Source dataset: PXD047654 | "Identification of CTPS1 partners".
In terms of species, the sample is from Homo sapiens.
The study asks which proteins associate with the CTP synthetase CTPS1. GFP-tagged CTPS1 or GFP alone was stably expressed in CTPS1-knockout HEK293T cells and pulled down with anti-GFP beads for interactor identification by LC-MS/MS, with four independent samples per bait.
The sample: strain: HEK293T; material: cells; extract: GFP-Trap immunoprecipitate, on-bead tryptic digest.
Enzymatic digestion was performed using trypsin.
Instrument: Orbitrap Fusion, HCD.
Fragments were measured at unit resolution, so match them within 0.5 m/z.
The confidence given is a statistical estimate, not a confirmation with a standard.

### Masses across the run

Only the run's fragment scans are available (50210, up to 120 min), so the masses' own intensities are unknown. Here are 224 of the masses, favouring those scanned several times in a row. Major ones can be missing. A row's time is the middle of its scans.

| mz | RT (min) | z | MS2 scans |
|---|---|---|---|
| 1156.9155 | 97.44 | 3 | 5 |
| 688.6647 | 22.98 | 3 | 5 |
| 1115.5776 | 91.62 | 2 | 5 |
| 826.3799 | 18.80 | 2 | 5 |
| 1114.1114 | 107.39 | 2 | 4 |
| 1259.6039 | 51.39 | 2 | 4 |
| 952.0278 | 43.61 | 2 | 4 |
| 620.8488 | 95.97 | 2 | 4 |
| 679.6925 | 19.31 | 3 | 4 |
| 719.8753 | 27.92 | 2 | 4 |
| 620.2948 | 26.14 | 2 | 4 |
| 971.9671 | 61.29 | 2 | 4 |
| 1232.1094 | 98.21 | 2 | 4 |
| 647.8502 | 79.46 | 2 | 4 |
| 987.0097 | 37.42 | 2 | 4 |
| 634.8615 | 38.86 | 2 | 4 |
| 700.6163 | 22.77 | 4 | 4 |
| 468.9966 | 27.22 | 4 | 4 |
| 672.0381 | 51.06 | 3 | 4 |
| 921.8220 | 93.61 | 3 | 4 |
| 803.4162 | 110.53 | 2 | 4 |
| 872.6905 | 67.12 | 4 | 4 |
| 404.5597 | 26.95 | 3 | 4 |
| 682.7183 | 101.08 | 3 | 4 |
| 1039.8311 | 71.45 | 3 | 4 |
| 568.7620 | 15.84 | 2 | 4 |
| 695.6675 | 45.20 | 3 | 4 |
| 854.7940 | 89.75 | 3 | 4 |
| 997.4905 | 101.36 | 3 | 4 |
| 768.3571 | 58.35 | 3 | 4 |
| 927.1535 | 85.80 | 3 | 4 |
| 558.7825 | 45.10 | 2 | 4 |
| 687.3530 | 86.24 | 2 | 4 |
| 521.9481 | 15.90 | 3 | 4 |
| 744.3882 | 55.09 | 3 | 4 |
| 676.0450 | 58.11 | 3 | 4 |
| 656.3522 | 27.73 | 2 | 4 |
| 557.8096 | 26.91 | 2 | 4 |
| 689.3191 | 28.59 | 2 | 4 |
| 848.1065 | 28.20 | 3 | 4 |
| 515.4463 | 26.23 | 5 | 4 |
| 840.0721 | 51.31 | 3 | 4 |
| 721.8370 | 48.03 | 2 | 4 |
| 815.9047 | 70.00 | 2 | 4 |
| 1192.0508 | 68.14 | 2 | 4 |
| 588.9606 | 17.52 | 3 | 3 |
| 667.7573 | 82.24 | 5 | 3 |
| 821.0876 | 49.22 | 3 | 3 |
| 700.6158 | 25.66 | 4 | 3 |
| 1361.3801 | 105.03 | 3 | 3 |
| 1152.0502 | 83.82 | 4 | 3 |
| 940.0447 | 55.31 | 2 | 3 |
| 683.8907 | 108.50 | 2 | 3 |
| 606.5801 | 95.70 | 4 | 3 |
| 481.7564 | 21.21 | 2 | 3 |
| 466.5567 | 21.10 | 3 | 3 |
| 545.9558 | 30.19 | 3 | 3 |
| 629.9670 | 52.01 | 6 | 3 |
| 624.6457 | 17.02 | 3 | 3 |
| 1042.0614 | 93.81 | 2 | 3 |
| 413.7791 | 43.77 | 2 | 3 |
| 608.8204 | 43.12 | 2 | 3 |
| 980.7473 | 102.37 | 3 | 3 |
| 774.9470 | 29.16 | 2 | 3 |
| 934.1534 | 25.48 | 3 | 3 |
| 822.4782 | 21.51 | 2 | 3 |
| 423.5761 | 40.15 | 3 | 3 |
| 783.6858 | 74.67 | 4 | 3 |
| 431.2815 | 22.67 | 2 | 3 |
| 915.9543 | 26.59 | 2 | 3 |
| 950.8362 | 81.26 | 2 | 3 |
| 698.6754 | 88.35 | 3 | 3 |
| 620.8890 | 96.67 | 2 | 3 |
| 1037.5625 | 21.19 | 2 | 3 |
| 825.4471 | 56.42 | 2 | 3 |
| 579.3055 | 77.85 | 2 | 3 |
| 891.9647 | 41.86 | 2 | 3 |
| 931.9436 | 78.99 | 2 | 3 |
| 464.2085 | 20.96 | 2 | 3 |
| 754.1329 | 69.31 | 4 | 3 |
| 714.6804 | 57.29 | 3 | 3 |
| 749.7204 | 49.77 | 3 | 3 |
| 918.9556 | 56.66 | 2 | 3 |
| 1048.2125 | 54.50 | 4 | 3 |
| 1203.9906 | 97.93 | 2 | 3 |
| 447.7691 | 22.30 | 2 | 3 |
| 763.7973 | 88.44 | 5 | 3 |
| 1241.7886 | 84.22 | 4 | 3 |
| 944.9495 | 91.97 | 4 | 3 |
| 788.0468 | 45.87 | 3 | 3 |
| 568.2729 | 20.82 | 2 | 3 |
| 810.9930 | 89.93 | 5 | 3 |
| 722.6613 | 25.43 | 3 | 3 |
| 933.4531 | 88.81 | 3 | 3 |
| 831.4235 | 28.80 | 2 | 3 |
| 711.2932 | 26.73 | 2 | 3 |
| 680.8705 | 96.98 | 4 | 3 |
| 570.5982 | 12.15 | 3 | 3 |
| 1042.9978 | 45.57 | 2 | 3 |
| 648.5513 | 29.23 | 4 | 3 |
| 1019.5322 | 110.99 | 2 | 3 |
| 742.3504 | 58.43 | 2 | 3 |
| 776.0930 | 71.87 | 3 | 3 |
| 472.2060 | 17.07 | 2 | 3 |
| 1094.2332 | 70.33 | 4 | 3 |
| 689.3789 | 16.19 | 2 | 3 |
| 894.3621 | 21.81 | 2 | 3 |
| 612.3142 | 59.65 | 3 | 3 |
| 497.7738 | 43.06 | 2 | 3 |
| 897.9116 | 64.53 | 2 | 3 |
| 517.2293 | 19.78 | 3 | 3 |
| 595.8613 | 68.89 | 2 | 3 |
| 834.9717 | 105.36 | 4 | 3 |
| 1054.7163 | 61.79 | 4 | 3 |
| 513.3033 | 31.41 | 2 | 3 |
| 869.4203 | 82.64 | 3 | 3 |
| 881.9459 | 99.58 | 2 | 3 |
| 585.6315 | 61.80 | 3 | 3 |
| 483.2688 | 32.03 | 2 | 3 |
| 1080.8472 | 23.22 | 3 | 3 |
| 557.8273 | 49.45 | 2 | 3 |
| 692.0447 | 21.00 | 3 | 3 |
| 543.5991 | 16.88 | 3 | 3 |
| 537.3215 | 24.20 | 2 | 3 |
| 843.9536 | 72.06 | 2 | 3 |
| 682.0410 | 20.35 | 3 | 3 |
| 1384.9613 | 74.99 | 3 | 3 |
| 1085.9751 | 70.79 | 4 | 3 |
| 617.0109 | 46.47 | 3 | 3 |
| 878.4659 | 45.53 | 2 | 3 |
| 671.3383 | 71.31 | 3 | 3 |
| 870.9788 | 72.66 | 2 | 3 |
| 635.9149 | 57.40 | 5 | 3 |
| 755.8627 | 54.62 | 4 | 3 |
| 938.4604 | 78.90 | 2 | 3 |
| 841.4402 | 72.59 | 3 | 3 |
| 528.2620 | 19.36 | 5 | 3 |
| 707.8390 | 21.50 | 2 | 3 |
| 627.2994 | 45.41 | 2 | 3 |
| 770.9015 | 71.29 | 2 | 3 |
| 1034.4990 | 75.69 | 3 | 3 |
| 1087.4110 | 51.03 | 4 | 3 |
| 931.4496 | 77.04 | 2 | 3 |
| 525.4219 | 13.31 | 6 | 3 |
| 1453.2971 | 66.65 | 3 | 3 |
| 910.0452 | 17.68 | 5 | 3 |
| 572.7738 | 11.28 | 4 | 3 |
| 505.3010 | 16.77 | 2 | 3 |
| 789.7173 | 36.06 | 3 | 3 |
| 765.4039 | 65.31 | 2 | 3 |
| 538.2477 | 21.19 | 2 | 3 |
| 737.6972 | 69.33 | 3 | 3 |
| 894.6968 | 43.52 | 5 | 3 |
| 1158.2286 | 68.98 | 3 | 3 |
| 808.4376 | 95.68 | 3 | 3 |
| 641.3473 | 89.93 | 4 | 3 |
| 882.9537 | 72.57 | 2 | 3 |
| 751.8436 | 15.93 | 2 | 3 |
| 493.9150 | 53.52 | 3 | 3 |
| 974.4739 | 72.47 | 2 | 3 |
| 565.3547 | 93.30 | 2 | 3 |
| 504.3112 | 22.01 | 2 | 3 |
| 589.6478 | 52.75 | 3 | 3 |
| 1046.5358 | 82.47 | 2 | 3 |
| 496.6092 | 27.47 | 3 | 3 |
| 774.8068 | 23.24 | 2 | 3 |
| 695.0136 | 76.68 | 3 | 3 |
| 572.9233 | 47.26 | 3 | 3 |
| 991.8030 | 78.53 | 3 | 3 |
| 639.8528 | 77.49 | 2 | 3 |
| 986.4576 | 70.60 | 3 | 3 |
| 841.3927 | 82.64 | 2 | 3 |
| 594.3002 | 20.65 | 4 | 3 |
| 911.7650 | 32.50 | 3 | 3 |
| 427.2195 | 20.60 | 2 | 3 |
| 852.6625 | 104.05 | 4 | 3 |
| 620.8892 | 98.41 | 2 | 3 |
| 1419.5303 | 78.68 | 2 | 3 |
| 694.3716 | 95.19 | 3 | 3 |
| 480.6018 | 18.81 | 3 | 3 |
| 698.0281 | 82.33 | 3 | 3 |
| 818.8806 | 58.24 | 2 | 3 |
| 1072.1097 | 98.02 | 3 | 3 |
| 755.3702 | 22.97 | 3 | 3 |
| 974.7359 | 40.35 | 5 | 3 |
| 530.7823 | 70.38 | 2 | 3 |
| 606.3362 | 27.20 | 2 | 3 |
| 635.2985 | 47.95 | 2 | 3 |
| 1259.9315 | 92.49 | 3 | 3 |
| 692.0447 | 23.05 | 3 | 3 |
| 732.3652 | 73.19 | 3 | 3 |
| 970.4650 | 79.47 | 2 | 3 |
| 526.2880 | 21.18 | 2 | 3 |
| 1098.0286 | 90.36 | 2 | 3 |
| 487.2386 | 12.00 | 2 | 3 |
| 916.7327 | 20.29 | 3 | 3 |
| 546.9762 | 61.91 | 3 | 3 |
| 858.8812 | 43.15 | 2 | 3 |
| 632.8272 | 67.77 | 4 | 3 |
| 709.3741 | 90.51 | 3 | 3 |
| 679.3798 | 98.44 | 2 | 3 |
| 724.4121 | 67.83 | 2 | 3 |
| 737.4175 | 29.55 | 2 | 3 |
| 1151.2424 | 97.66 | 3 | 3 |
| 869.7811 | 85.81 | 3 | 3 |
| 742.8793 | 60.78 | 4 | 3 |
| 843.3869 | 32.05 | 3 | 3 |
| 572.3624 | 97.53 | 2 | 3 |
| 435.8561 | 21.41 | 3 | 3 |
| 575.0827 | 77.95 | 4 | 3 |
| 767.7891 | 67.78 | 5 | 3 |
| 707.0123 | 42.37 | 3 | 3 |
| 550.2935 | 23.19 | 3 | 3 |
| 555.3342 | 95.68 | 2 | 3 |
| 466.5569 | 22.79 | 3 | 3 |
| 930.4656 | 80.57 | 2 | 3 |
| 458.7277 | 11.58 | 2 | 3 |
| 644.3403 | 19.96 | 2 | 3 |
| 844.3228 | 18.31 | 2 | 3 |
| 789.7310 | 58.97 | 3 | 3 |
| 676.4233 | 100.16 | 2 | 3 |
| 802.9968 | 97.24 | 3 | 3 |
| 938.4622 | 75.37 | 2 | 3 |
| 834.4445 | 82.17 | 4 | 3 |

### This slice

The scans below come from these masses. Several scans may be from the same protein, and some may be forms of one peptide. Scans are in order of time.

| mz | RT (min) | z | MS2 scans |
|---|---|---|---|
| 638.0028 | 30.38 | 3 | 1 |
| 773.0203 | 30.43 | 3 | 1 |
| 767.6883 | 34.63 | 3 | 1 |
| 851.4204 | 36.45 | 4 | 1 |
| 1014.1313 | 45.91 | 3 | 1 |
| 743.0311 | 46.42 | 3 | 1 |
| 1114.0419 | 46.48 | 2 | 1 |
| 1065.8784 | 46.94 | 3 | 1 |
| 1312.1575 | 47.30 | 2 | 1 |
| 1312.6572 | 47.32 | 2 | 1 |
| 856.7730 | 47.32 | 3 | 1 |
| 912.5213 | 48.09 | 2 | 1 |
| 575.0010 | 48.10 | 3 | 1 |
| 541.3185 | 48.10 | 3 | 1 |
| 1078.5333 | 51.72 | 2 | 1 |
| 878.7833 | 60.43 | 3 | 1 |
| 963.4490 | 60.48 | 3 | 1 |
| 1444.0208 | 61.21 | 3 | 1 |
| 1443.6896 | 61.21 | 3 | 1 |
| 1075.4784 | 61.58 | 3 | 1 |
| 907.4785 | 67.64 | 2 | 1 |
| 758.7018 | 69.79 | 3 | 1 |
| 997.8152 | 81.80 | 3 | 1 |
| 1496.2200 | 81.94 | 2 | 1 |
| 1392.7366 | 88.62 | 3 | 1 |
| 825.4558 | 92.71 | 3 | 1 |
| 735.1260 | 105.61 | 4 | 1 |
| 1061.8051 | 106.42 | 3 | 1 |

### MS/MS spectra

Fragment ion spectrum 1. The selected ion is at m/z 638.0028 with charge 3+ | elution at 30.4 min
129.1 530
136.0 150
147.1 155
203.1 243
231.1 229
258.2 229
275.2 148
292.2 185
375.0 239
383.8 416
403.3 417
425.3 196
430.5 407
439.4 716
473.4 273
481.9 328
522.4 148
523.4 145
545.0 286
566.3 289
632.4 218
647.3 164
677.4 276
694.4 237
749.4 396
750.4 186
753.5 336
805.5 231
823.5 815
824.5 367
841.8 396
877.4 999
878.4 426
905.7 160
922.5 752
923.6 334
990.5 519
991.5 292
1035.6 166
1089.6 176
Interpreted peaks: 147.1 = y1 +K | 275.2 = y2 +Q | 403.3 = y3 +K | 566.3 = y4 +Y | 694.4 = y5 +Q | 823.5 = y6 +E | 922.5 = y7 +V | 1035.6 = y8 +L | 841.8 = y13 2+ | 231.1 = b2 +TE | 749.4 = b6 | 877.4 = b7 +Q | 439.4 = b7 2+ | 990.5 = b8 +L | 1089.6 = b9 +V | 129.1 = y1-H2O | 258.2 = y2-NH3 | 677.4 = y5-NH3 | 805.5 = y6-H2O | 430.5 = b7-H2O 2+ | 203.1 = a2 | 136.0 = imm(Y) | 750.4 = b6 isotope | 824.5 = y6 isotope | 878.4 = b7 isotope | 923.6 = y7 isotope | 991.5 = b8 isotope
Sequence: TETRFNQLVEQYKQK, probability 0.99
From: RNA-binding protein 28 (RBM28, Q9NW13)

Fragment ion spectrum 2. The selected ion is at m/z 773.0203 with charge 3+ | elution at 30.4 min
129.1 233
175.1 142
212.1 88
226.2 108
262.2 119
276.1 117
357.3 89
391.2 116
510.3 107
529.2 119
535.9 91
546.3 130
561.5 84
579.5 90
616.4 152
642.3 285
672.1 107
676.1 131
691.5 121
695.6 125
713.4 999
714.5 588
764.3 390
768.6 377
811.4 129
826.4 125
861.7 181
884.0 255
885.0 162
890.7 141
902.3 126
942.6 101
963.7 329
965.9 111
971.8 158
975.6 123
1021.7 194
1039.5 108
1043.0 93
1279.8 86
Interpreted peaks: 175.1 = y1 +R | 262.2 = y2 +S | 616.4 = y5 +PQE | 713.4 = y6 +P | 357.3 = y6 2+ | 826.4 = y7 +L | 861.7 = y15 2+ | 276.1 = b2 +M[+15.9949]K | 811.4 = b7 | 391.2 = y3 or b3 | 963.7 = y17 2+ or b17 2+ | 714.5 = y6 isotope
Sequence: M[+15.9949]KDFGSEPQMADHLPPQESR isolated at M+1, probability 0.95
From: YLP motif-containing protein 1 (YLPM1, P49750)

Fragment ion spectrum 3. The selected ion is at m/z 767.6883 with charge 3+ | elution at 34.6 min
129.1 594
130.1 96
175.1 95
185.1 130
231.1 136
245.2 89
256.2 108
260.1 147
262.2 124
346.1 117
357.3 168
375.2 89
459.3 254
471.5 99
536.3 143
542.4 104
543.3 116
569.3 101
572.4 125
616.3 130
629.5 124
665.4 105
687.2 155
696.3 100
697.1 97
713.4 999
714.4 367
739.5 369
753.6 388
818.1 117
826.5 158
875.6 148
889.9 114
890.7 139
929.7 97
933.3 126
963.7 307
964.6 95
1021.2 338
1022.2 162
Interpreted peaks: 175.1 = y1 +R | 262.2 = y2 +S | 616.3 = y5 +PQE | 713.4 = y6 +P | 826.5 = y7 +L | 753.6 = y13 2+ | 818.1 = y14 2+ +E | 889.9 = y16 2+ +GS | 963.7 = y17 2+ +F | 1021.2 = y18 2+ +D | 375.2 = b3 +MKD | 245.2 = y2-NH3 | 260.1 = b2 or y4 2+ | 357.3 = y6 2+ or b3-H2O | 714.4 = y6 isotope
Sequence: MKDFGSEPQMADHLPPQESR isolated at M+1, probability 0.99
From: YLP motif-containing protein 1 (YLPM1, P49750)

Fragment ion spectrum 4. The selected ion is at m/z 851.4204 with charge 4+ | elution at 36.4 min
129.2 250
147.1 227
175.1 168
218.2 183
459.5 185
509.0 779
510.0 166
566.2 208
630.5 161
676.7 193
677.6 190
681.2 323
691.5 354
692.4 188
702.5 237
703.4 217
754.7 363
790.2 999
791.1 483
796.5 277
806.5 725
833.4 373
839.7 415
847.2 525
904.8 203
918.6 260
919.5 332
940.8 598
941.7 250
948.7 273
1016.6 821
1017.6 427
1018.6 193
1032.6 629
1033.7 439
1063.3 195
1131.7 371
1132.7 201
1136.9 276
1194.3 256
Interpreted peaks: 175.1 = y1 +R | 918.6 = y7 | 1032.6 = y8 +N | 630.5 = y10 2+ +NL | 1136.9 = y18 2+ | 790.2 = b7 | 1063.3 = b18-H2O 2+ or y26 3+ | 791.1 = b7 isotope | 1033.7 = y8 isotope
Sequence: TNEDQSDQLVWRTEVVKNNLNPSWEPFR isolated at M+1, probability 0.65
From: Copine-6 (CPNE6, O95741), if the peptide is right

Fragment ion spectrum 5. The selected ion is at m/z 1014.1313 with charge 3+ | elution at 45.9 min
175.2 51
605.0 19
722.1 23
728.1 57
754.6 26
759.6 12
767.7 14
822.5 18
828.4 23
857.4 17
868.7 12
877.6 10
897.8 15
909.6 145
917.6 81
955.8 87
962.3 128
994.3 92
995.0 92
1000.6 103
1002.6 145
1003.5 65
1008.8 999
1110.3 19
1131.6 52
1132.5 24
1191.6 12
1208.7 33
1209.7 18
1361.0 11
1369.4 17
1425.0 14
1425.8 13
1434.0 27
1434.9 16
Interpreted peaks: 175.2 = y1 +R | 822.5 = y6 | 1208.7 = y9 +EQE | 955.8 = y15 2+ | 828.4 = y19 3+ | 909.6 = y21 3+ +NE | 1131.6 = b9 | 754.6 = b12 2+ +YGR | 1434.0 = b23 2+ | 1132.5 = b9 isotope | 1209.7 = y9 isotope
Sequence: SLDNEWDRDYGRPLDEQESQFRER, probability 0.90
From: YLP motif-containing protein 1 (YLPM1, P49750)

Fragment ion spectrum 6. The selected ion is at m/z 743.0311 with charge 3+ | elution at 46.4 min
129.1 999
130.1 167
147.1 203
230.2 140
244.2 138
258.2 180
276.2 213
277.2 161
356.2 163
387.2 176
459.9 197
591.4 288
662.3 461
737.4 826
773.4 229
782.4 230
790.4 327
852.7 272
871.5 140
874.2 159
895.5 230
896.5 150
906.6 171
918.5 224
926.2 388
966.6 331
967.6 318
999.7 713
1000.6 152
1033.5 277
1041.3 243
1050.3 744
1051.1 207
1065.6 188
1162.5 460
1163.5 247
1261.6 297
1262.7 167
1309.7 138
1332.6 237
Interpreted peaks: 147.1 = y1 +K | 276.2 = y2 +E | 591.4 = y5 +GEE | 662.3 = y6 +A | 790.4 = y7 +Q | 918.5 = y8 +K | 459.9 = y8 2+ | 1033.5 = y9 +D | 1162.5 = y10 +E | 1261.6 = y11 +V | 1332.6 = y12 +A | 852.7 = y15 2+ +EEL | 926.2 = y16 2+ +F | 999.7 = y17 2+ +F | 1050.3 = y18 2+ +T | 230.2 = b2 +KT | 782.4 = b6 | 895.5 = b7 +L | 966.6 = b8 +A | 1065.6 = b9 +V | 1309.7 = b11 +ED | 129.1 = y1-H2O | 258.2 = y2-H2O | 387.2 = y3-H2O | 773.4 = y7-NH3 | 1041.3 = b18 2+ or y18-H2O 2+ | 737.4 = p-H2O 3+ | 896.5 = b7 isotope | 1163.5 = y10 isotope | 1262.7 = y11 isotope
Sequence: KTFFEELAVEDKQAGEEEK, probability 0.99
From: ATP-binding cassette sub-family F member 1 (ABCF1, Q8NE71)

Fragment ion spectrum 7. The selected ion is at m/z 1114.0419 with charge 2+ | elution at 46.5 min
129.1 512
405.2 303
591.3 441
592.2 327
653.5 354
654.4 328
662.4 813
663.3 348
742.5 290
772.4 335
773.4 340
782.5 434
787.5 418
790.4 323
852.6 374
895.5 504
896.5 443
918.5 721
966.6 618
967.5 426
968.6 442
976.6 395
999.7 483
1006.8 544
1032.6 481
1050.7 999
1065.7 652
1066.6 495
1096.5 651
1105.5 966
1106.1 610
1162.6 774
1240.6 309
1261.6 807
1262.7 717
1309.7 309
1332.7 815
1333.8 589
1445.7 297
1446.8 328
The same neutral mass as scan 6, in a different charge state and at about the same time. The peaks in common include scan 6's y6, y7, y8, y10, y11, y12, y15 2+ and y17 2+.
Interpreted peaks: 405.2 = y3 +EEK | 591.3 = y5 +GE | 662.4 = y6 +A | 790.4 = y7 +Q | 918.5 = y8 +K | 1162.6 = y10 +ED | 1261.6 = y11 +V | 1332.7 = y12 +A | 1445.7 = y13 +L | 852.6 = y15 2+ +EE | 999.7 = y17 2+ +FF | 653.5 = b5 | 782.5 = b6 +E | 895.5 = b7 +L | 966.6 = b8 +A | 1065.7 = b9 +V | 1309.7 = b11 +ED | 976.6 = b17 2+ | 129.1 = y1-H2O | 663.3 = y6 isotope | 967.5 = b8 isotope | 1066.6 = b9 isotope | 1262.7 = y11 isotope | 1333.8 = y12 isotope | 1446.8 = y13 isotope
Sequence: KTFFEELAVEDKQAGEEEK, probability 0.99
From: ATP-binding cassette sub-family F member 1 (ABCF1, Q8NE71)

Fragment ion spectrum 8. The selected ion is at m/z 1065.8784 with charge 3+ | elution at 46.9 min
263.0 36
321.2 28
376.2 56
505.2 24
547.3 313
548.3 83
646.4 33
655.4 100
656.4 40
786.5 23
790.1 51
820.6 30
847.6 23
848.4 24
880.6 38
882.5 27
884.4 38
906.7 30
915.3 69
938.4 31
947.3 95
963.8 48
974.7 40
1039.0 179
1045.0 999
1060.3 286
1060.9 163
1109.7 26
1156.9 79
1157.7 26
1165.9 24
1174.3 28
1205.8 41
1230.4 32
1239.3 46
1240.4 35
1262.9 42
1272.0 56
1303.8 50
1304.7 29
Interpreted peaks: 655.4 = y5 | 786.5 = y6 +M | 915.3 = y7 +E | 1109.7 = y9 +PP | 1156.9 = y20 2+ | 884.4 = b8 | 882.5 = b16 2+ | 947.3 = b17 2+ +E | 1060.3 = p-H2O 3+ | 656.4 = y5 isotope
Sequence: VLM[+15.9949]GRVPDRGGRPNEIEPPPPEMPPWQK, probability 0.90
From: Protein FAM98A (FAM98A, Q8NCA5) (or a close relative)

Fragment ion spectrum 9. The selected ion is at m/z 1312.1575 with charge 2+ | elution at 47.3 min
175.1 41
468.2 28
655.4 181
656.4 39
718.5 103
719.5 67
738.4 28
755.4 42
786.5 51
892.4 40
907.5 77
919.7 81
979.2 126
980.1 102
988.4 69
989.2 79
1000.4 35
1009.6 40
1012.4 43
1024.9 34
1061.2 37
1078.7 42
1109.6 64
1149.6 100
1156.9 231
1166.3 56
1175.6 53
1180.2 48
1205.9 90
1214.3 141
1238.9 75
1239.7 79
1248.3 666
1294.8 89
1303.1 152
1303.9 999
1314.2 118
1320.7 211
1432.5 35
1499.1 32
Against scan 8, this peptide measures about 572.31 Da lighter. Recurring here: that scan's y5, y6, y9 and y20 2+.
Interpreted peaks: 655.4 = y5 | 786.5 = y6 +M | 1012.4 = y8 +PE | 1109.6 = y9 +P | 1156.9 = y20 2+ | 1214.3 = y21 2+ +D | 468.2 = b4 | 738.4 = b7 +GGR | 1320.7 = b12 | 919.7 = b17 2+ | 1303.1 = p-H2O 2+ | 656.4 = y5 isotope
Sequence: VPDRGGRPNEIEPPPPEMPPWQK, probability 0.99
From: Protein FAM98A (FAM98A, Q8NCA5) (or a close relative)

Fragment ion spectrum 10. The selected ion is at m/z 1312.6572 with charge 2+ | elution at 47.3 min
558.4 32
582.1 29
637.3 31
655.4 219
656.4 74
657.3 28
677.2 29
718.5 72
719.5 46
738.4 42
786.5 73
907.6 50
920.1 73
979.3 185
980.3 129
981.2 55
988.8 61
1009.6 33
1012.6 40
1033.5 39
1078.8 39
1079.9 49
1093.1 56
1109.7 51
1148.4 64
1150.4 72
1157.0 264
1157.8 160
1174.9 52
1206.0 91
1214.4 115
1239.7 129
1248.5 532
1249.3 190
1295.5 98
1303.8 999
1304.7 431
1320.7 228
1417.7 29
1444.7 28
Interpreted peaks: 558.4 = y4 | 655.4 = y5 +P | 786.5 = y6 +M | 1012.6 = y8 +PE | 1109.7 = y9 +P | 1303.8 = y11 +PP | 1157.0 = y20 2+ | 1214.4 = y21 2+ +D | 738.4 = b7 | 1320.7 = b12 | 1417.7 = b13 +P | 656.4 = y5 isotope | 1304.7 = y11 isotope
Sequence: VPDRGGRPNEIEPPPPEMPPWQK isolated at M+1, probability 0.98
From: Protein FAM98A (FAM98A, Q8NCA5) (or a close relative)

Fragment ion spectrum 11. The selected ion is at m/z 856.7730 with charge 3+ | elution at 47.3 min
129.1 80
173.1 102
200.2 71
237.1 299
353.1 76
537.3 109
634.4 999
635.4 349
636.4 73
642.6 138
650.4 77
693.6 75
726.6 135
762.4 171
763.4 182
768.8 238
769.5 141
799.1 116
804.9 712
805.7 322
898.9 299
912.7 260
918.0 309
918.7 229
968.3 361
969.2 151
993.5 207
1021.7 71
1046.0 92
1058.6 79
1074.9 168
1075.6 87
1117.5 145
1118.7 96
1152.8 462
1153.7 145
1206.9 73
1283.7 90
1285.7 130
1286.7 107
Interpreted peaks: 537.3 = y5 | 634.4 = y6 +P | 762.4 = y7 +Q | 1283.7 = y12 | 642.6 = y12 2+ | 650.4 = y18 3+ | 693.6 = y19 3+ +E | 1152.8 = y21 2+ +PE | 768.8 = y21 3+ | 1117.5 = b9 | 1285.7 = b11 +PA | 968.3 = b17 2+ | 799.1 = b22 3+ | 237.1 = a2 | 726.6 = y14 2+ or b13-H2O 2+ | 635.4 = y6 isotope | 1118.7 = b9 isotope | 1286.7 = b11 isotope
Sequence: TYPEERMPLPAPSLSHQPPPAPR, probability 0.90
From: YLP motif-containing protein 1 (YLPM1, P49750)

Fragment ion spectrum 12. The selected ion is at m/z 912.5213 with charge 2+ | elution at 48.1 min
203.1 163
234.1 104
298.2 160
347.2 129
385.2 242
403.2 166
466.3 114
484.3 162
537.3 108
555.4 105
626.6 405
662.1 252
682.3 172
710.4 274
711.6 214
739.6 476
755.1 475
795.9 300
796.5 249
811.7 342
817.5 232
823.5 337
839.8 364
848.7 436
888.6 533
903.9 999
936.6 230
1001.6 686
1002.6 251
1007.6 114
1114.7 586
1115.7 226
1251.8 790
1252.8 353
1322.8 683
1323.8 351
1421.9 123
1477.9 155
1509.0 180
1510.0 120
Interpreted peaks: 234.1 = y2 +SK | 347.2 = y3 +L | 817.5 = y7 | 888.6 = y8 +A | 1001.6 = y9 +L | 1114.7 = y10 +L | 1251.8 = y11 +H | 626.6 = y11 2+ | 1322.8 = y12 +A | 662.1 = y12 2+ | 1421.9 = y13 +V | 1509.0 = y14 +S | 755.1 = y14 2+ | 811.7 = y15 2+ +I | 203.1 = b2 +TT | 403.2 = b4 +IS | 710.4 = b7 +VAH | 823.5 = b8 +L | 936.6 = b9 +L | 1007.6 = b10 +A | 1477.9 = b14 | 739.6 = b14 2+ | 839.8 = b16 2+ +LS | 298.2 = b3-H2O | 385.2 = b4-H2O | 484.3 = b5-H2O | 555.4 = b6-H2O | 682.3 = a7 or b13 2+ | 903.9 = p-H2O 2+ | 1002.6 = y9 isotope | 1115.7 = y10 isotope | 1252.8 = y11 isotope | 1323.8 = y12 isotope | 1510.0 = y14 isotope
Sequence: TTISVAHLLAARQDLSK, probability 0.99
From: Protein FAM98A (FAM98A, Q8NCA5)

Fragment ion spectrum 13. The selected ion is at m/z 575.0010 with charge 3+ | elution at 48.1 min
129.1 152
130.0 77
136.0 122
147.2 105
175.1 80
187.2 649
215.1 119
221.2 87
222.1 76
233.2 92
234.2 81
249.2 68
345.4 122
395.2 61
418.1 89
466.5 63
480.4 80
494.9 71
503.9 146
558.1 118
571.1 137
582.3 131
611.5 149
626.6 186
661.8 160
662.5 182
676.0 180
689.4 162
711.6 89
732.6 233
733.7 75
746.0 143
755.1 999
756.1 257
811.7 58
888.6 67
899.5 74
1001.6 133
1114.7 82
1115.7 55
Relative to scan 12, this peptide measures about 101.05 Da lighter. Recurring here: that scan's y9, y10, y11 2+, y12 2+, y14 2+ and y15 2+. Moved by the same mass, divided by the ion's charge: scan 12's b14 2+ to 689.4 (b13 2+ here).
Interpreted peaks: 147.2 = y1 +K | 1001.6 = y9 | 1114.7 = y10 +L | 558.1 = y10 2+ | 626.6 = y11 2+ +H | 661.8 = y12 2+ +A | 711.6 = y13 2+ +V | 755.1 = y14 2+ +S | 503.9 = y14 3+ | 811.7 = y15 2+ +I | 215.1 = b2 +TI | 689.4 = b13 2+ | 129.1 = y1-H2O | 480.4 = b10-H2O 2+ | 187.2 = a2 | 418.1 = y11 3+ or b8 2+
Sequence: TISVAHLLAARQDLSK, probability 0.99
From: Protein FAM98A (FAM98A, Q8NCA5)

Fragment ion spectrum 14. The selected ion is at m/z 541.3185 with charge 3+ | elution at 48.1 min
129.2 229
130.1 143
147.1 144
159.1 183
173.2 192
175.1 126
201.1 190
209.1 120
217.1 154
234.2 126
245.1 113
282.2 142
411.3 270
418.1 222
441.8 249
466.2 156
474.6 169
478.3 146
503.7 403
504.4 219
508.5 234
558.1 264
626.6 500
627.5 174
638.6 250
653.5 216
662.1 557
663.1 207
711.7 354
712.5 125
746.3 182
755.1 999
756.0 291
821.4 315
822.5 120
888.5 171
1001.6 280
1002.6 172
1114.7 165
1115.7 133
Against scan 13, the neutral mass is about 101.05 Da lighter. Recurring here: scan 13's y9, y10, y10 2+, y11 2+, y12 2+, y13 2+, y14 2+ and y14 3+. Moved by the same mass, divided by the ion's charge: that scan's b13 2+ to 638.6 (b12 2+ here).
Interpreted peaks: 147.1 = y1 +K | 234.2 = y2 +S | 888.5 = y8 | 1001.6 = y9 +L | 1114.7 = y10 +L | 558.1 = y10 2+ | 626.6 = y11 2+ +H | 418.1 = y11 3+ | 662.1 = y12 2+ +A | 441.8 = y12 3+ | 711.7 = y13 2+ +V | 755.1 = y14 2+ +S | 503.7 = y14 3+ | 201.1 = b2 +IS | 638.6 = b12 2+ | 129.2 = y1-H2O | 217.1 = y2-NH3 | 282.2 = b3-H2O | 173.2 = a2 | 1002.6 = y9 isotope | 1115.7 = y10 isotope
Sequence: ISVAHLLAARQDLSK, probability 0.99
From: Protein FAM98A (FAM98A, Q8NCA5)

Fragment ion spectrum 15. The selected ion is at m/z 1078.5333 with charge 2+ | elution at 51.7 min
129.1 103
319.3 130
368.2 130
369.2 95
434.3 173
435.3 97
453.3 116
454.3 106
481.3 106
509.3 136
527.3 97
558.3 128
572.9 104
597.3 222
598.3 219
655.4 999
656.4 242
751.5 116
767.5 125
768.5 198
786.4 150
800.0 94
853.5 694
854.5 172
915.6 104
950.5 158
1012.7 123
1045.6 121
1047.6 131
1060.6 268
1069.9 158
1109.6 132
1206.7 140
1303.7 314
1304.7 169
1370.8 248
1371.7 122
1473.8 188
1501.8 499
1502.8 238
Against scan 9, this peptide measures about 467.25 Da lighter. Shared peaks include that scan's y5, y6 and y9. Shifted by that mass: scan 9's b12 to 853.5 (b8 here).
Interpreted peaks: 558.3 = y4 | 655.4 = y5 +P | 786.4 = y6 +M | 915.6 = y7 +E | 1109.6 = y9 +PP | 1206.7 = y10 +P | 1303.7 = y11 +P | 368.2 = b4 | 853.5 = b8 | 950.5 = b9 +P | 1047.6 = b10 +P | 572.9 = b11 2+ +P | 1370.8 = b13 +PE | 1501.8 = b14 +M | 751.5 = b14 2+ | 800.0 = b15 2+ +P | 129.1 = y1-H2O | 768.5 = y6-H2O | 1473.8 = a14 | 1012.7 = y8 or y17-H2O 2+ | 1069.9 = p-H2O 2+ | 656.4 = y5 isotope | 854.5 = b8 isotope | 1304.7 = y11 isotope | 1371.7 = b13 isotope | 1502.8 = b14 isotope
Sequence: GGRPNEIEPPPPEMPPWQK, probability 0.99
From: Protein FAM98A (FAM98A, Q8NCA5) (or a close relative)

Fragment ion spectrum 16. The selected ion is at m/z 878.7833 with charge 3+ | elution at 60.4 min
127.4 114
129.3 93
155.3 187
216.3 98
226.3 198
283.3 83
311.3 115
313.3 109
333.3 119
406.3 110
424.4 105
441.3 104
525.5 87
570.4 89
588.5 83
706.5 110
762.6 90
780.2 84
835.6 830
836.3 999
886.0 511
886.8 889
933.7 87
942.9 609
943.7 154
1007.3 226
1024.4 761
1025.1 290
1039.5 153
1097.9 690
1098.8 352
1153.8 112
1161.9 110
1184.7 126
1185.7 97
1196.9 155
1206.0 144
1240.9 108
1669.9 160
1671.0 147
Interpreted peaks: 333.3 = y2 +WK | 1184.7 = y10 | 1669.9 = y15 | 835.6 = y15 2+ | 886.0 = y16 2+ +T | 942.9 = y17 2+ +I | 1024.4 = y18 2+ +Y | 1161.9 = y20 2+ +QF | 1240.9 = y22 2+ +AS | 155.3 = b2 +GP | 226.3 = b3 +A | 313.3 = b4 +S | 441.3 = b5 +Q | 588.5 = b6 +F | 129.3 = y1-H2O | 933.7 = y17-H2O 2+ | 424.4 = b5-NH3 | 570.4 = b6-H2O | 127.4 = a2 | 1097.9 = y19 2+ or y9 | 1185.7 = y10 isotope | 1671.0 = y15 isotope
Sequence: GPASQFYITPSTSLSPR[+14.0157]QSGPQWK, probability 0.30
From: YLP motif-containing protein 1 (YLPM1, P49750), if the peptide is right

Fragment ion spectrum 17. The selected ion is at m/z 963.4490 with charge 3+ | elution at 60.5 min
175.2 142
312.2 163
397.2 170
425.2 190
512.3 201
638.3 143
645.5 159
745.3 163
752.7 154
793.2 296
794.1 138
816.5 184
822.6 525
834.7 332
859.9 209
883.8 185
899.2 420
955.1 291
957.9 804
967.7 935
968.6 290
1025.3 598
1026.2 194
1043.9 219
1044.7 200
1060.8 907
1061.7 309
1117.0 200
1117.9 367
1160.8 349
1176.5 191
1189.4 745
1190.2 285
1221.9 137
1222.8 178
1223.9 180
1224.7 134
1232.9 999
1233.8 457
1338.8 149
Interpreted peaks: 175.2 = y1 +R | 1176.5 = y11 | 752.7 = y14 2+ +TAR | 834.7 = y15 2+ +Y | 899.2 = y16 2+ +E | 967.7 = y17 2+ +H | 645.5 = y17 3+ | 1025.3 = y18 2+ +D | 1060.8 = y19 2+ +A | 1117.0 = y20 2+ +L | 745.3 = y20 3+ | 1160.8 = y21 2+ +S | 1189.4 = y22 2+ +G | 793.2 = y22 3+ | 1232.9 = y23 2+ +S | 859.9 = y24 3+ +L | 883.8 = y25 3+ +A | 312.2 = b3 +[-17.0265]-QEA | 425.2 = b4 +L | 512.3 = b5 +S | 638.3 = b7-H2O | 397.2 = a4 | 957.9 = p-H2O 3+
Sequence: [-17.0265]-QEALSGSLADHEYTARPNAFGMAQANR, probability 0.99
From: Histone lysine demethylase PHF8 (PHF8, Q9UPP1)

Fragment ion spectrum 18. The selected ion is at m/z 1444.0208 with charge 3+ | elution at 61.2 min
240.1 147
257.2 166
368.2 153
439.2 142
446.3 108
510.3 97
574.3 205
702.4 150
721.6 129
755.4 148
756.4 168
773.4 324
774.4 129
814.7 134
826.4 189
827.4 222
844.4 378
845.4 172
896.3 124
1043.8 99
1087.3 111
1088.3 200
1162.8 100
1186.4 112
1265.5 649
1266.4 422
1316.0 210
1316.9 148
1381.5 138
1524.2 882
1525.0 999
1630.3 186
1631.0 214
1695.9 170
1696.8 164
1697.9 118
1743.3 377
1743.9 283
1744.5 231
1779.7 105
Interpreted peaks: 1316.0 = y20 2+ | 1524.2 = y24 2+ | 1630.3 = y26 2+ +PD | 1087.3 = y26 3+ | 1743.3 = y28 2+ +PE | 1162.8 = y28 3+ | 1186.4 = y29 3+ +A | 446.3 = b4 | 574.3 = b5 +Q | 702.4 = b6 +Q | 773.4 = b7 +A | 844.4 = b8 +A | 755.4 = b7-H2O | 756.4 = b7-NH3 | 826.4 = b8-H2O | 827.4 = b8-NH3 | 1265.5 = y19 2+ or b12-NH3 | 774.4 = b7 isotope | 845.4 = b8 isotope
Sequence: STEQQQAAPEPDPSTMTPQEQQQYWYRQHLLSLQ[+0.9840]QR isolated at M+1, probability 0.15; or STEQQQAAPEPDPSTMTPQEQQQYWYRQHLLSLQQ[+0.9840]R isolated at M+1, probability 0.15; or STEQQQAAPEPDPSTMTPQEQQQYWYRQ[+0.9840]HLLSLQQR isolated at M+1, probability 0.15; or STEQQQAAPEPDPSTMTPQEQQQ[+0.9840]YWYRQHLLSLQQR isolated at M+1, probability 0.10
From: YLP motif-containing protein 1 (YLPM1, P49750), if the peptide is right

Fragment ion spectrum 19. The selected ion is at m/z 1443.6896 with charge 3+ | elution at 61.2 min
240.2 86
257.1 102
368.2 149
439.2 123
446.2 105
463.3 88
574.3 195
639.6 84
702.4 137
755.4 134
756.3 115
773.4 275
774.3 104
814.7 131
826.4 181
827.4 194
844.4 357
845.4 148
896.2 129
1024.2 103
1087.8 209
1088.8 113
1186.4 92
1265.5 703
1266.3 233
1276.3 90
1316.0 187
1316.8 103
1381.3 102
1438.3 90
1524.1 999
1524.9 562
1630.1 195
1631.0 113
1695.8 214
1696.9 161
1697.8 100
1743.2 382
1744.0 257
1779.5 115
Interpreted peaks: 814.7 = y12 2+ | 896.2 = y13 2+ +Y | 1024.2 = y15 2+ +QQ | 1265.5 = y19 2+ | 1316.0 = y20 2+ +T | 1381.3 = y21 2+ +M | 1524.1 = y24 2+ +PST | 1630.1 = y26 2+ +PD | 1743.2 = y28 2+ +PE | 1186.4 = y29 3+ +A | 446.2 = b4 | 574.3 = b5 +Q | 702.4 = b6 +Q | 773.4 = b7 +A | 844.4 = b8 +A | 755.4 = b7-H2O | 826.4 = b8-H2O | 827.4 = b8-NH3 | 774.3 = b7 isotope | 845.4 = b8 isotope
Sequence: STEQQQAAPEPDPSTMTPQEQQQYWYRQHLLSLQQR isolated at M+1, probability 0.85
From: YLP motif-containing protein 1 (YLPM1, P49750)

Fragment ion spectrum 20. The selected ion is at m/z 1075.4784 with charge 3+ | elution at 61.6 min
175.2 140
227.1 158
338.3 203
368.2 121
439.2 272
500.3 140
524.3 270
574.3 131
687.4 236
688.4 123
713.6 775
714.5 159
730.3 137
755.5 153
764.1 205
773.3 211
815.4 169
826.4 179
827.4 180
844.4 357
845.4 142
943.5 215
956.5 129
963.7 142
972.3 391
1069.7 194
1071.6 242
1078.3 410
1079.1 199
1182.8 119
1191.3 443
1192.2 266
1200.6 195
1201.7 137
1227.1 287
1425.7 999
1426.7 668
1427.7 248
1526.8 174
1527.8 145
Interpreted peaks: 175.2 = y1 +R | 338.3 = y2 +Y | 524.3 = y3 +W | 687.4 = y4 +Y | 815.4 = y5 +Q | 943.5 = y6 +Q | 1071.6 = y7 +Q | 1200.6 = y8 +E | 1425.7 = y10 +PQ | 713.6 = y10 2+ | 1526.8 = y11 +T | 764.1 = y11 2+ | 972.3 = y15 2+ | 1078.3 = y17 2+ +PD | 1191.3 = y19 2+ +PE | 574.3 = b5 | 773.3 = b7 +QA | 844.4 = b8 +A | 826.4 = b8-H2O | 827.4 = b8-NH3 | 688.4 = y4 isotope | 845.4 = b8 isotope | 1201.7 = y8 isotope | 1426.7 = y10 isotope | 1527.8 = y11 isotope
Sequence: STEQQQAAPEPDPSTMTPQEQQQYWYR, probability 0.99
From: YLP motif-containing protein 1 (YLPM1, P49750)

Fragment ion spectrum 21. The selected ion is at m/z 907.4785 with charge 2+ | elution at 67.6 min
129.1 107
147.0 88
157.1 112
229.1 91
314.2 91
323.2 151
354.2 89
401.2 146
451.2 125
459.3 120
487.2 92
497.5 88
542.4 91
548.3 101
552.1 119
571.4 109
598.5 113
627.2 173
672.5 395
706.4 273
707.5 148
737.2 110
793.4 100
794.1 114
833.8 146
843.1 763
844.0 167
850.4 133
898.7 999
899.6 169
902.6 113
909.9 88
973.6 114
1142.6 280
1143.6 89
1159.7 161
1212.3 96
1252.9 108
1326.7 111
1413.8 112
Interpreted peaks: 401.2 = y3 +PRE | 973.6 = y8 | 487.2 = y8 2+ | 552.1 = y9 2+ +E | 1159.7 = y10 +G | 672.5 = y12 2+ +AL | 737.2 = y13 2+ +E | 793.4 = y14 2+ +L | 843.1 = y15 2+ +V | 229.1 = b2 +EV | 542.4 = b5 +LEA | 1413.8 = b13 | 571.4 = y10-H2O 2+ | 1326.7 = y12-NH3 | 314.2 = a3 | 1142.6 = y10-NH3 or a11 | 898.7 = p-H2O 2+
Sequence: EVLEALGEVMVSRPRE, probability 0.99
From: ATP-binding cassette sub-family F member 1 (ABCF1, Q8NE71)

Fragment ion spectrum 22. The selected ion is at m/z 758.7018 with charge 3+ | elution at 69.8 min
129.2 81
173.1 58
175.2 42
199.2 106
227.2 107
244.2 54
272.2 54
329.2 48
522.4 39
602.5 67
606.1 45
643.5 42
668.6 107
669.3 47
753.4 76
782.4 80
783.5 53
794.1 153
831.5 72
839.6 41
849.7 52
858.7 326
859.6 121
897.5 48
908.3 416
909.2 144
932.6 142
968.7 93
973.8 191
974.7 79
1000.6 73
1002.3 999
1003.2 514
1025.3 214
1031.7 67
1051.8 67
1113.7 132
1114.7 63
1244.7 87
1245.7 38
Interpreted peaks: 175.2 = y1 +R | 522.4 = y4 +YAL | 782.4 = y6 +ME | 897.5 = y7 +D | 794.1 = y12 2+ | 858.7 = y13 2+ +E | 908.3 = y14 2+ +V | 973.8 = y15 2+ +M | 1002.3 = y16 2+ +G | 668.6 = y16 3+ | 1051.8 = y17 2+ +V | 173.1 = b2 +DG | 272.2 = b3 +V | 329.2 = b4 +G | 244.2 = a3
Sequence: DGVGMVEYLRKEDMEYALR, probability 0.99
From: Serine/arginine-rich splicing factor 9 (SRSF9, Q13242)

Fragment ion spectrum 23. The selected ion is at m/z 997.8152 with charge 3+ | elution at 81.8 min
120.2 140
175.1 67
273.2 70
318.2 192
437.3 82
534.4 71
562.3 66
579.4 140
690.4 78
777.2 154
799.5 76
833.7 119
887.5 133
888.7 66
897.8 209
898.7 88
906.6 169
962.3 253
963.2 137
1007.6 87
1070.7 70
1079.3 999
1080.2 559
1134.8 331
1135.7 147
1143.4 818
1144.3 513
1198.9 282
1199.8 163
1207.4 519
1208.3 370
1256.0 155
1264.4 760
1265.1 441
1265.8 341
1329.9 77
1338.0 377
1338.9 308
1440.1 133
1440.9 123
Interpreted peaks: 175.1 = y1 +R | 906.6 = y7 | 1007.6 = y8 +T | 1265.8 = y10 +EE | 777.2 = y12 2+ +RM | 833.7 = y13 2+ +L | 897.8 = y14 2+ +Q | 962.3 = y15 2+ +E | 1079.3 = y17 2+ +YA | 1143.4 = y18 2+ +Q | 1264.4 = y20 2+ +NQ | 1338.0 = y21 2+ +F | 1440.1 = y23 2+ +GF | 318.2 = b3 +IGF | 437.3 = a4 | 579.4 = y4 or b5 | 1207.4 = y19 2+ or b20 2+ | 120.2 = imm(F)
Sequence: IGFFNQQYAEQLRMEETPTEYLQR, probability 0.99
From: ATP-binding cassette sub-family F member 1 (ABCF1, Q8NE71)

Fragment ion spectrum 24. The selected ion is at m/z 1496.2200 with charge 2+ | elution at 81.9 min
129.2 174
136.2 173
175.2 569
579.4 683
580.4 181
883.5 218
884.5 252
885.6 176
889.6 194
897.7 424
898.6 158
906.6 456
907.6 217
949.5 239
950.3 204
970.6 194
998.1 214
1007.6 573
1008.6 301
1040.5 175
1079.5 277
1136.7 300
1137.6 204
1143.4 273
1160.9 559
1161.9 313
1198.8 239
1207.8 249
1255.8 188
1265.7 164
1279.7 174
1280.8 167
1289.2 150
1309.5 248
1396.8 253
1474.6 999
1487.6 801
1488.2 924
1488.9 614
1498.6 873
Same neutral mass as scan 23, at another charge and at about the same time. The peaks in common include that scan's y1, y7, y8, y10, y14 2+ and y18 2+.
Interpreted peaks: 175.2 = y1 +R | 906.6 = y7 | 1007.6 = y8 +T | 1136.7 = y9 +E | 1265.7 = y10 +E | 1396.8 = y11 +M | 897.7 = y14 2+ +QLR | 1143.4 = y18 2+ | 889.6 = y7-NH3 | 970.6 = a8 | 579.4 = y4 or b5 | 1487.6 = p-H2O 2+ | 1488.2 = p-NH3 2+ | 136.2 = imm(Y) | 907.6 = y7 isotope | 1008.6 = y8 isotope | 1137.6 = y9 isotope
Sequence: IGFFNQQYAEQLRMEETPTEYLQR, probability 0.90
From: ATP-binding cassette sub-family F member 1 (ABCF1, Q8NE71)

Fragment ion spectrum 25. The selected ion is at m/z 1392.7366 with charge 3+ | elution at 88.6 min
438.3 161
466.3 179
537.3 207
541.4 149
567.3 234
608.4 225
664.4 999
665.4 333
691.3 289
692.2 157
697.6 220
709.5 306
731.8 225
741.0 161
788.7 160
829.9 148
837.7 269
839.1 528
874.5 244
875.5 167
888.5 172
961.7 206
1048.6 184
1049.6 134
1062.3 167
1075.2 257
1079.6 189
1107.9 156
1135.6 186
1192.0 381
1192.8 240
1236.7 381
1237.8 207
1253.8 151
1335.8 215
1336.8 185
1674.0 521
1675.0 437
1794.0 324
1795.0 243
Interpreted peaks: 567.3 = y5 | 664.4 = y6 +P | 874.5 = y8 +PL | 961.7 = y9 +S | 1048.6 = y10 +S | 1135.6 = y11 +S | 1236.7 = y12 +T | 1335.8 = y13 +V | 1674.0 = y16 +PQL | 837.7 = y16 2+ | 1107.9 = y22 2+ | 1192.0 = y24 2+ +PA | 1079.6 = b9 | 697.6 = b12 2+ +SNL | 741.0 = b13 2+ +S | 1794.0 = b16 +LTV | 839.1 = b15-H2O 2+ | 888.5 = b16-H2O 2+ or y17 2+ | 665.4 = y6 isotope | 875.5 = y8 isotope | 1049.6 = y10 isotope | 1237.8 = y12 isotope | 1336.8 = y13 isotope | 1675.0 = y16 isotope | 1795.0 = b16 isotope
Sequence: EVEQPRPQDSNLSLTVPAPTVAATPQLVTSSSPLPPPEPK isolated at M+1, probability 0.90
From: Histone lysine demethylase PHF8 (PHF8, Q9UPP1)

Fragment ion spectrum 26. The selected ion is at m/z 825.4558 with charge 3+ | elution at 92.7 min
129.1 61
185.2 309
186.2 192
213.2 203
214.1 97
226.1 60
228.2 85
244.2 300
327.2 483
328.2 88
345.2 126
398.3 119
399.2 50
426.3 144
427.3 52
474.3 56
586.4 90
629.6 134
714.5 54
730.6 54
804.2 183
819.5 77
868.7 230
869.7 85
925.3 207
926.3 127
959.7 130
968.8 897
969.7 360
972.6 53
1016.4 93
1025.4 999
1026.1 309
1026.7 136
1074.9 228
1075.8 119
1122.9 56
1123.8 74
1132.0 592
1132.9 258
Interpreted peaks: 244.2 = y2 +PK | 345.2 = y3 +T | 474.3 = y4 +E | 629.6 = y11 2+ | 730.6 = y13 2+ +SD | 804.2 = y14 2+ +F | 868.7 = y15 2+ +E | 925.3 = y16 2+ +L | 968.8 = y17 2+ +S | 1025.4 = y18 2+ +I | 1074.9 = y19 2+ +V | 1132.0 = y20 2+ +N | 213.2 = b2 +VL | 327.2 = b3 +N | 426.3 = b4 +V | 129.1 = y1-H2O | 226.1 = y2-H2O | 959.7 = y17-H2O 2+ | 185.2 = a2 | 398.3 = a4 | 819.5 = p-H2O 3+ | 427.3 = b4 isotope
Sequence: VLNVISLEFSDTRLSNLVETPK, probability 0.99
From: Histone lysine demethylase PHF8 (PHF8, Q9UPP1)

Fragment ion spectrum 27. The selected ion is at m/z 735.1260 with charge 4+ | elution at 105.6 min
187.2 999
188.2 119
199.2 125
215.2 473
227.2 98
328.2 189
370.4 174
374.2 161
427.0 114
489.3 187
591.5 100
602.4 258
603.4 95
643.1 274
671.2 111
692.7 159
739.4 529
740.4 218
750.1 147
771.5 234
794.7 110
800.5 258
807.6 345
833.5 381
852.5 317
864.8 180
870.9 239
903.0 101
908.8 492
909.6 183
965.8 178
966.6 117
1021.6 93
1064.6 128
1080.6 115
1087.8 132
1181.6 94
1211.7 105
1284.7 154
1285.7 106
Interpreted peaks: 374.2 = y3 +AQR | 489.3 = y4 +D | 602.4 = y5 +L | 739.4 = y6 +H | 370.4 = y6 2+ | 852.5 = y7 +I | 427.0 = y7 2+ | 1080.6 = y9 +DI | 1181.6 = y10 +T | 591.5 = y10 2+ | 1284.7 = y11 +C | 643.1 = y11 2+ | 692.7 = y12 2+ +V | 750.1 = y13 2+ +D | 807.6 = y14 2+ +D | 1087.8 = y19 2+ | 833.5 = y22 3+ +VSH | 908.8 = y24 3+ +LI | 215.2 = b2 +TL | 328.2 = b3 +L | 1064.6 = b10 | 1211.7 = b11 +F | 187.2 = a2 | 965.8 = y8 or y17 2+ | 603.4 = y5 isotope | 740.4 = y6 isotope | 1285.7 = y11 isotope
Sequence: TLLIVSHDQGFLDDVCTDIIHLDAQR, probability 0.99
From: ATP-binding cassette sub-family F member 1 (ABCF1, Q8NE71)

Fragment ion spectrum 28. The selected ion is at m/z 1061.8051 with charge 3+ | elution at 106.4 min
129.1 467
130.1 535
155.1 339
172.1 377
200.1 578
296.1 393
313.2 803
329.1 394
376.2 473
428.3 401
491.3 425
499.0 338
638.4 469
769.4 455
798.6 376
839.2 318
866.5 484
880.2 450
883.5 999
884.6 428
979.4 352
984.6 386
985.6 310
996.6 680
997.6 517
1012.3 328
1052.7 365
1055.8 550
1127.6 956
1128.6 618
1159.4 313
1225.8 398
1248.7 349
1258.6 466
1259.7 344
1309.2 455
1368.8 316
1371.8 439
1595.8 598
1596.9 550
Interpreted peaks: 376.2 = y3 +KTK | 491.3 = y4 +D | 638.4 = y5 +F | 769.4 = y6 +M | 883.5 = y7 +N | 996.6 = y8 +I | 499.0 = y8 2+ | 1127.6 = y9 +M | 1258.6 = y10 +M | 1371.8 = y11 +L | 200.1 = b2 +QA | 313.2 = b3 +L | 129.1 = y1-H2O | 172.1 = a2 | 1055.8 = p-H2O 3+ | 884.6 = y7 isotope | 997.6 = y8 isotope | 1128.6 = y9 isotope | 1259.7 = y10 isotope
Sequence: QALVNCNWSSFNDETCLMMINMFDKTK, probability 0.90
From: Peflin (PEF1, Q9UBV8)

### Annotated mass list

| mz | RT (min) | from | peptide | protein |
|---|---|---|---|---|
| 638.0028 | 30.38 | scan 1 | TETRFNQLVEQYKQK | RBM28 |
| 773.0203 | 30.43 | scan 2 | M[+15.9949]KDFGSEPQMADHLPPQESR isolated at M+1 | YLPM1 |
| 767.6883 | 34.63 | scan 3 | MKDFGSEPQMADHLPPQESR isolated at M+1 | YLPM1 |
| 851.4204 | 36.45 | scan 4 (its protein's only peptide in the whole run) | TNEDQSDQLVWRTEVVKNNLNPSWEPFR isolated at M+1 (uncertain) | CPNE6, if the peptide is right (rests on one peptide) |
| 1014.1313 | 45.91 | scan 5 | SLDNEWDRDYGRPLDEQESQFRER | YLPM1 |
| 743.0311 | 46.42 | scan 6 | KTFFEELAVEDKQAGEEEK | ABCF1 |
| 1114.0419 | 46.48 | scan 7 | KTFFEELAVEDKQAGEEEK | ABCF1 |
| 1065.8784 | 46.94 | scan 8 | VLM[+15.9949]GRVPDRGGRPNEIEPPPPEMPPWQK | FAM98A (or a close relative) |
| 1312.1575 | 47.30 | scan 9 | VPDRGGRPNEIEPPPPEMPPWQK | FAM98A (or a close relative) |
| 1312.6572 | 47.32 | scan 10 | VPDRGGRPNEIEPPPPEMPPWQK isolated at M+1 | FAM98A (or a close relative) |
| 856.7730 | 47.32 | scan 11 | TYPEERMPLPAPSLSHQPPPAPR | YLPM1 |
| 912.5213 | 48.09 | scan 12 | TTISVAHLLAARQDLSK | FAM98A |
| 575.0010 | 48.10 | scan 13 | TISVAHLLAARQDLSK | FAM98A |
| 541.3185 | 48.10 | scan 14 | ISVAHLLAARQDLSK | FAM98A |
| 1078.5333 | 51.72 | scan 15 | GGRPNEIEPPPPEMPPWQK | FAM98A (or a close relative) |
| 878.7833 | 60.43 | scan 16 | GPASQFYITPSTSLSPR[+14.0157]QSGPQWK (only a guess) | YLPM1, if the peptide is right |
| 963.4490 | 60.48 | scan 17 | [-17.0265]-QEALSGSLADHEYTARPNAFGMAQANR | PHF8 |
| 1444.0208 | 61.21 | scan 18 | STEQQQAAPEPDPSTMTPQEQQQYWYRQHLLSLQ[+0.9840]QR isolated at M+1 (only a guess) | YLPM1, if the peptide is right |
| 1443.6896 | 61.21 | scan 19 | STEQQQAAPEPDPSTMTPQEQQQYWYRQHLLSLQQR isolated at M+1 | YLPM1 |
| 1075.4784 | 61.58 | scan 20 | STEQQQAAPEPDPSTMTPQEQQQYWYR | YLPM1 |
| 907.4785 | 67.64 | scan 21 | EVLEALGEVMVSRPRE | ABCF1 |
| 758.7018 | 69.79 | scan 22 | DGVGMVEYLRKEDMEYALR | SRSF9 |
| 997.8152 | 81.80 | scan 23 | IGFFNQQYAEQLRMEETPTEYLQR | ABCF1 |
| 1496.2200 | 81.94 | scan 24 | IGFFNQQYAEQLRMEETPTEYLQR | ABCF1 |
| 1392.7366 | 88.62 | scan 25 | EVEQPRPQDSNLSLTVPAPTVAATPQLVTSSSPLPPPEPK isolated at M+1 | PHF8 |
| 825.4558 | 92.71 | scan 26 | VLNVISLEFSDTRLSNLVETPK | PHF8 |
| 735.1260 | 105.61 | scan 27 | TLLIVSHDQGFLDDVCTDIIHLDAQR | ABCF1 |
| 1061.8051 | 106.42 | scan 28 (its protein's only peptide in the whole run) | QALVNCNWSSFNDETCLMMINMFDKTK | PEF1 (rests on one peptide) |

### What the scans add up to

- Scans 2, 3, 5, 11, 19 and 20: 5 peptides of YLP motif-containing protein 1 (YLPM1, P49750). These scans cover residues 273-308, 1303-1326, 1476-1495 and 1787-1809 of its 2146 residues. Scans 16 and 18 may belong here too.
- Scans 6, 7, 21, 23, 24 and 27: 4 peptides of ATP-binding cassette sub-family F member 1 (ABCF1, Q8NE71). These scans cover residues 39-57, 500-525, 690-713 and 830-845 of its 845 residues.
- Scans 8, 9, 10, 12, 13, 14 and 15: 6 peptides of Protein FAM98A (FAM98A, Q8NCA5). These scans cover residues 261-277 and 297-324 of its 518 residues. 3 of the peptides could also come from a close relative.
- Scans 17, 25 and 26: 3 peptides of Histone lysine demethylase PHF8 (PHF8, Q9UPP1). These scans cover residues 223-244 and 938-1004 of its 1060 residues.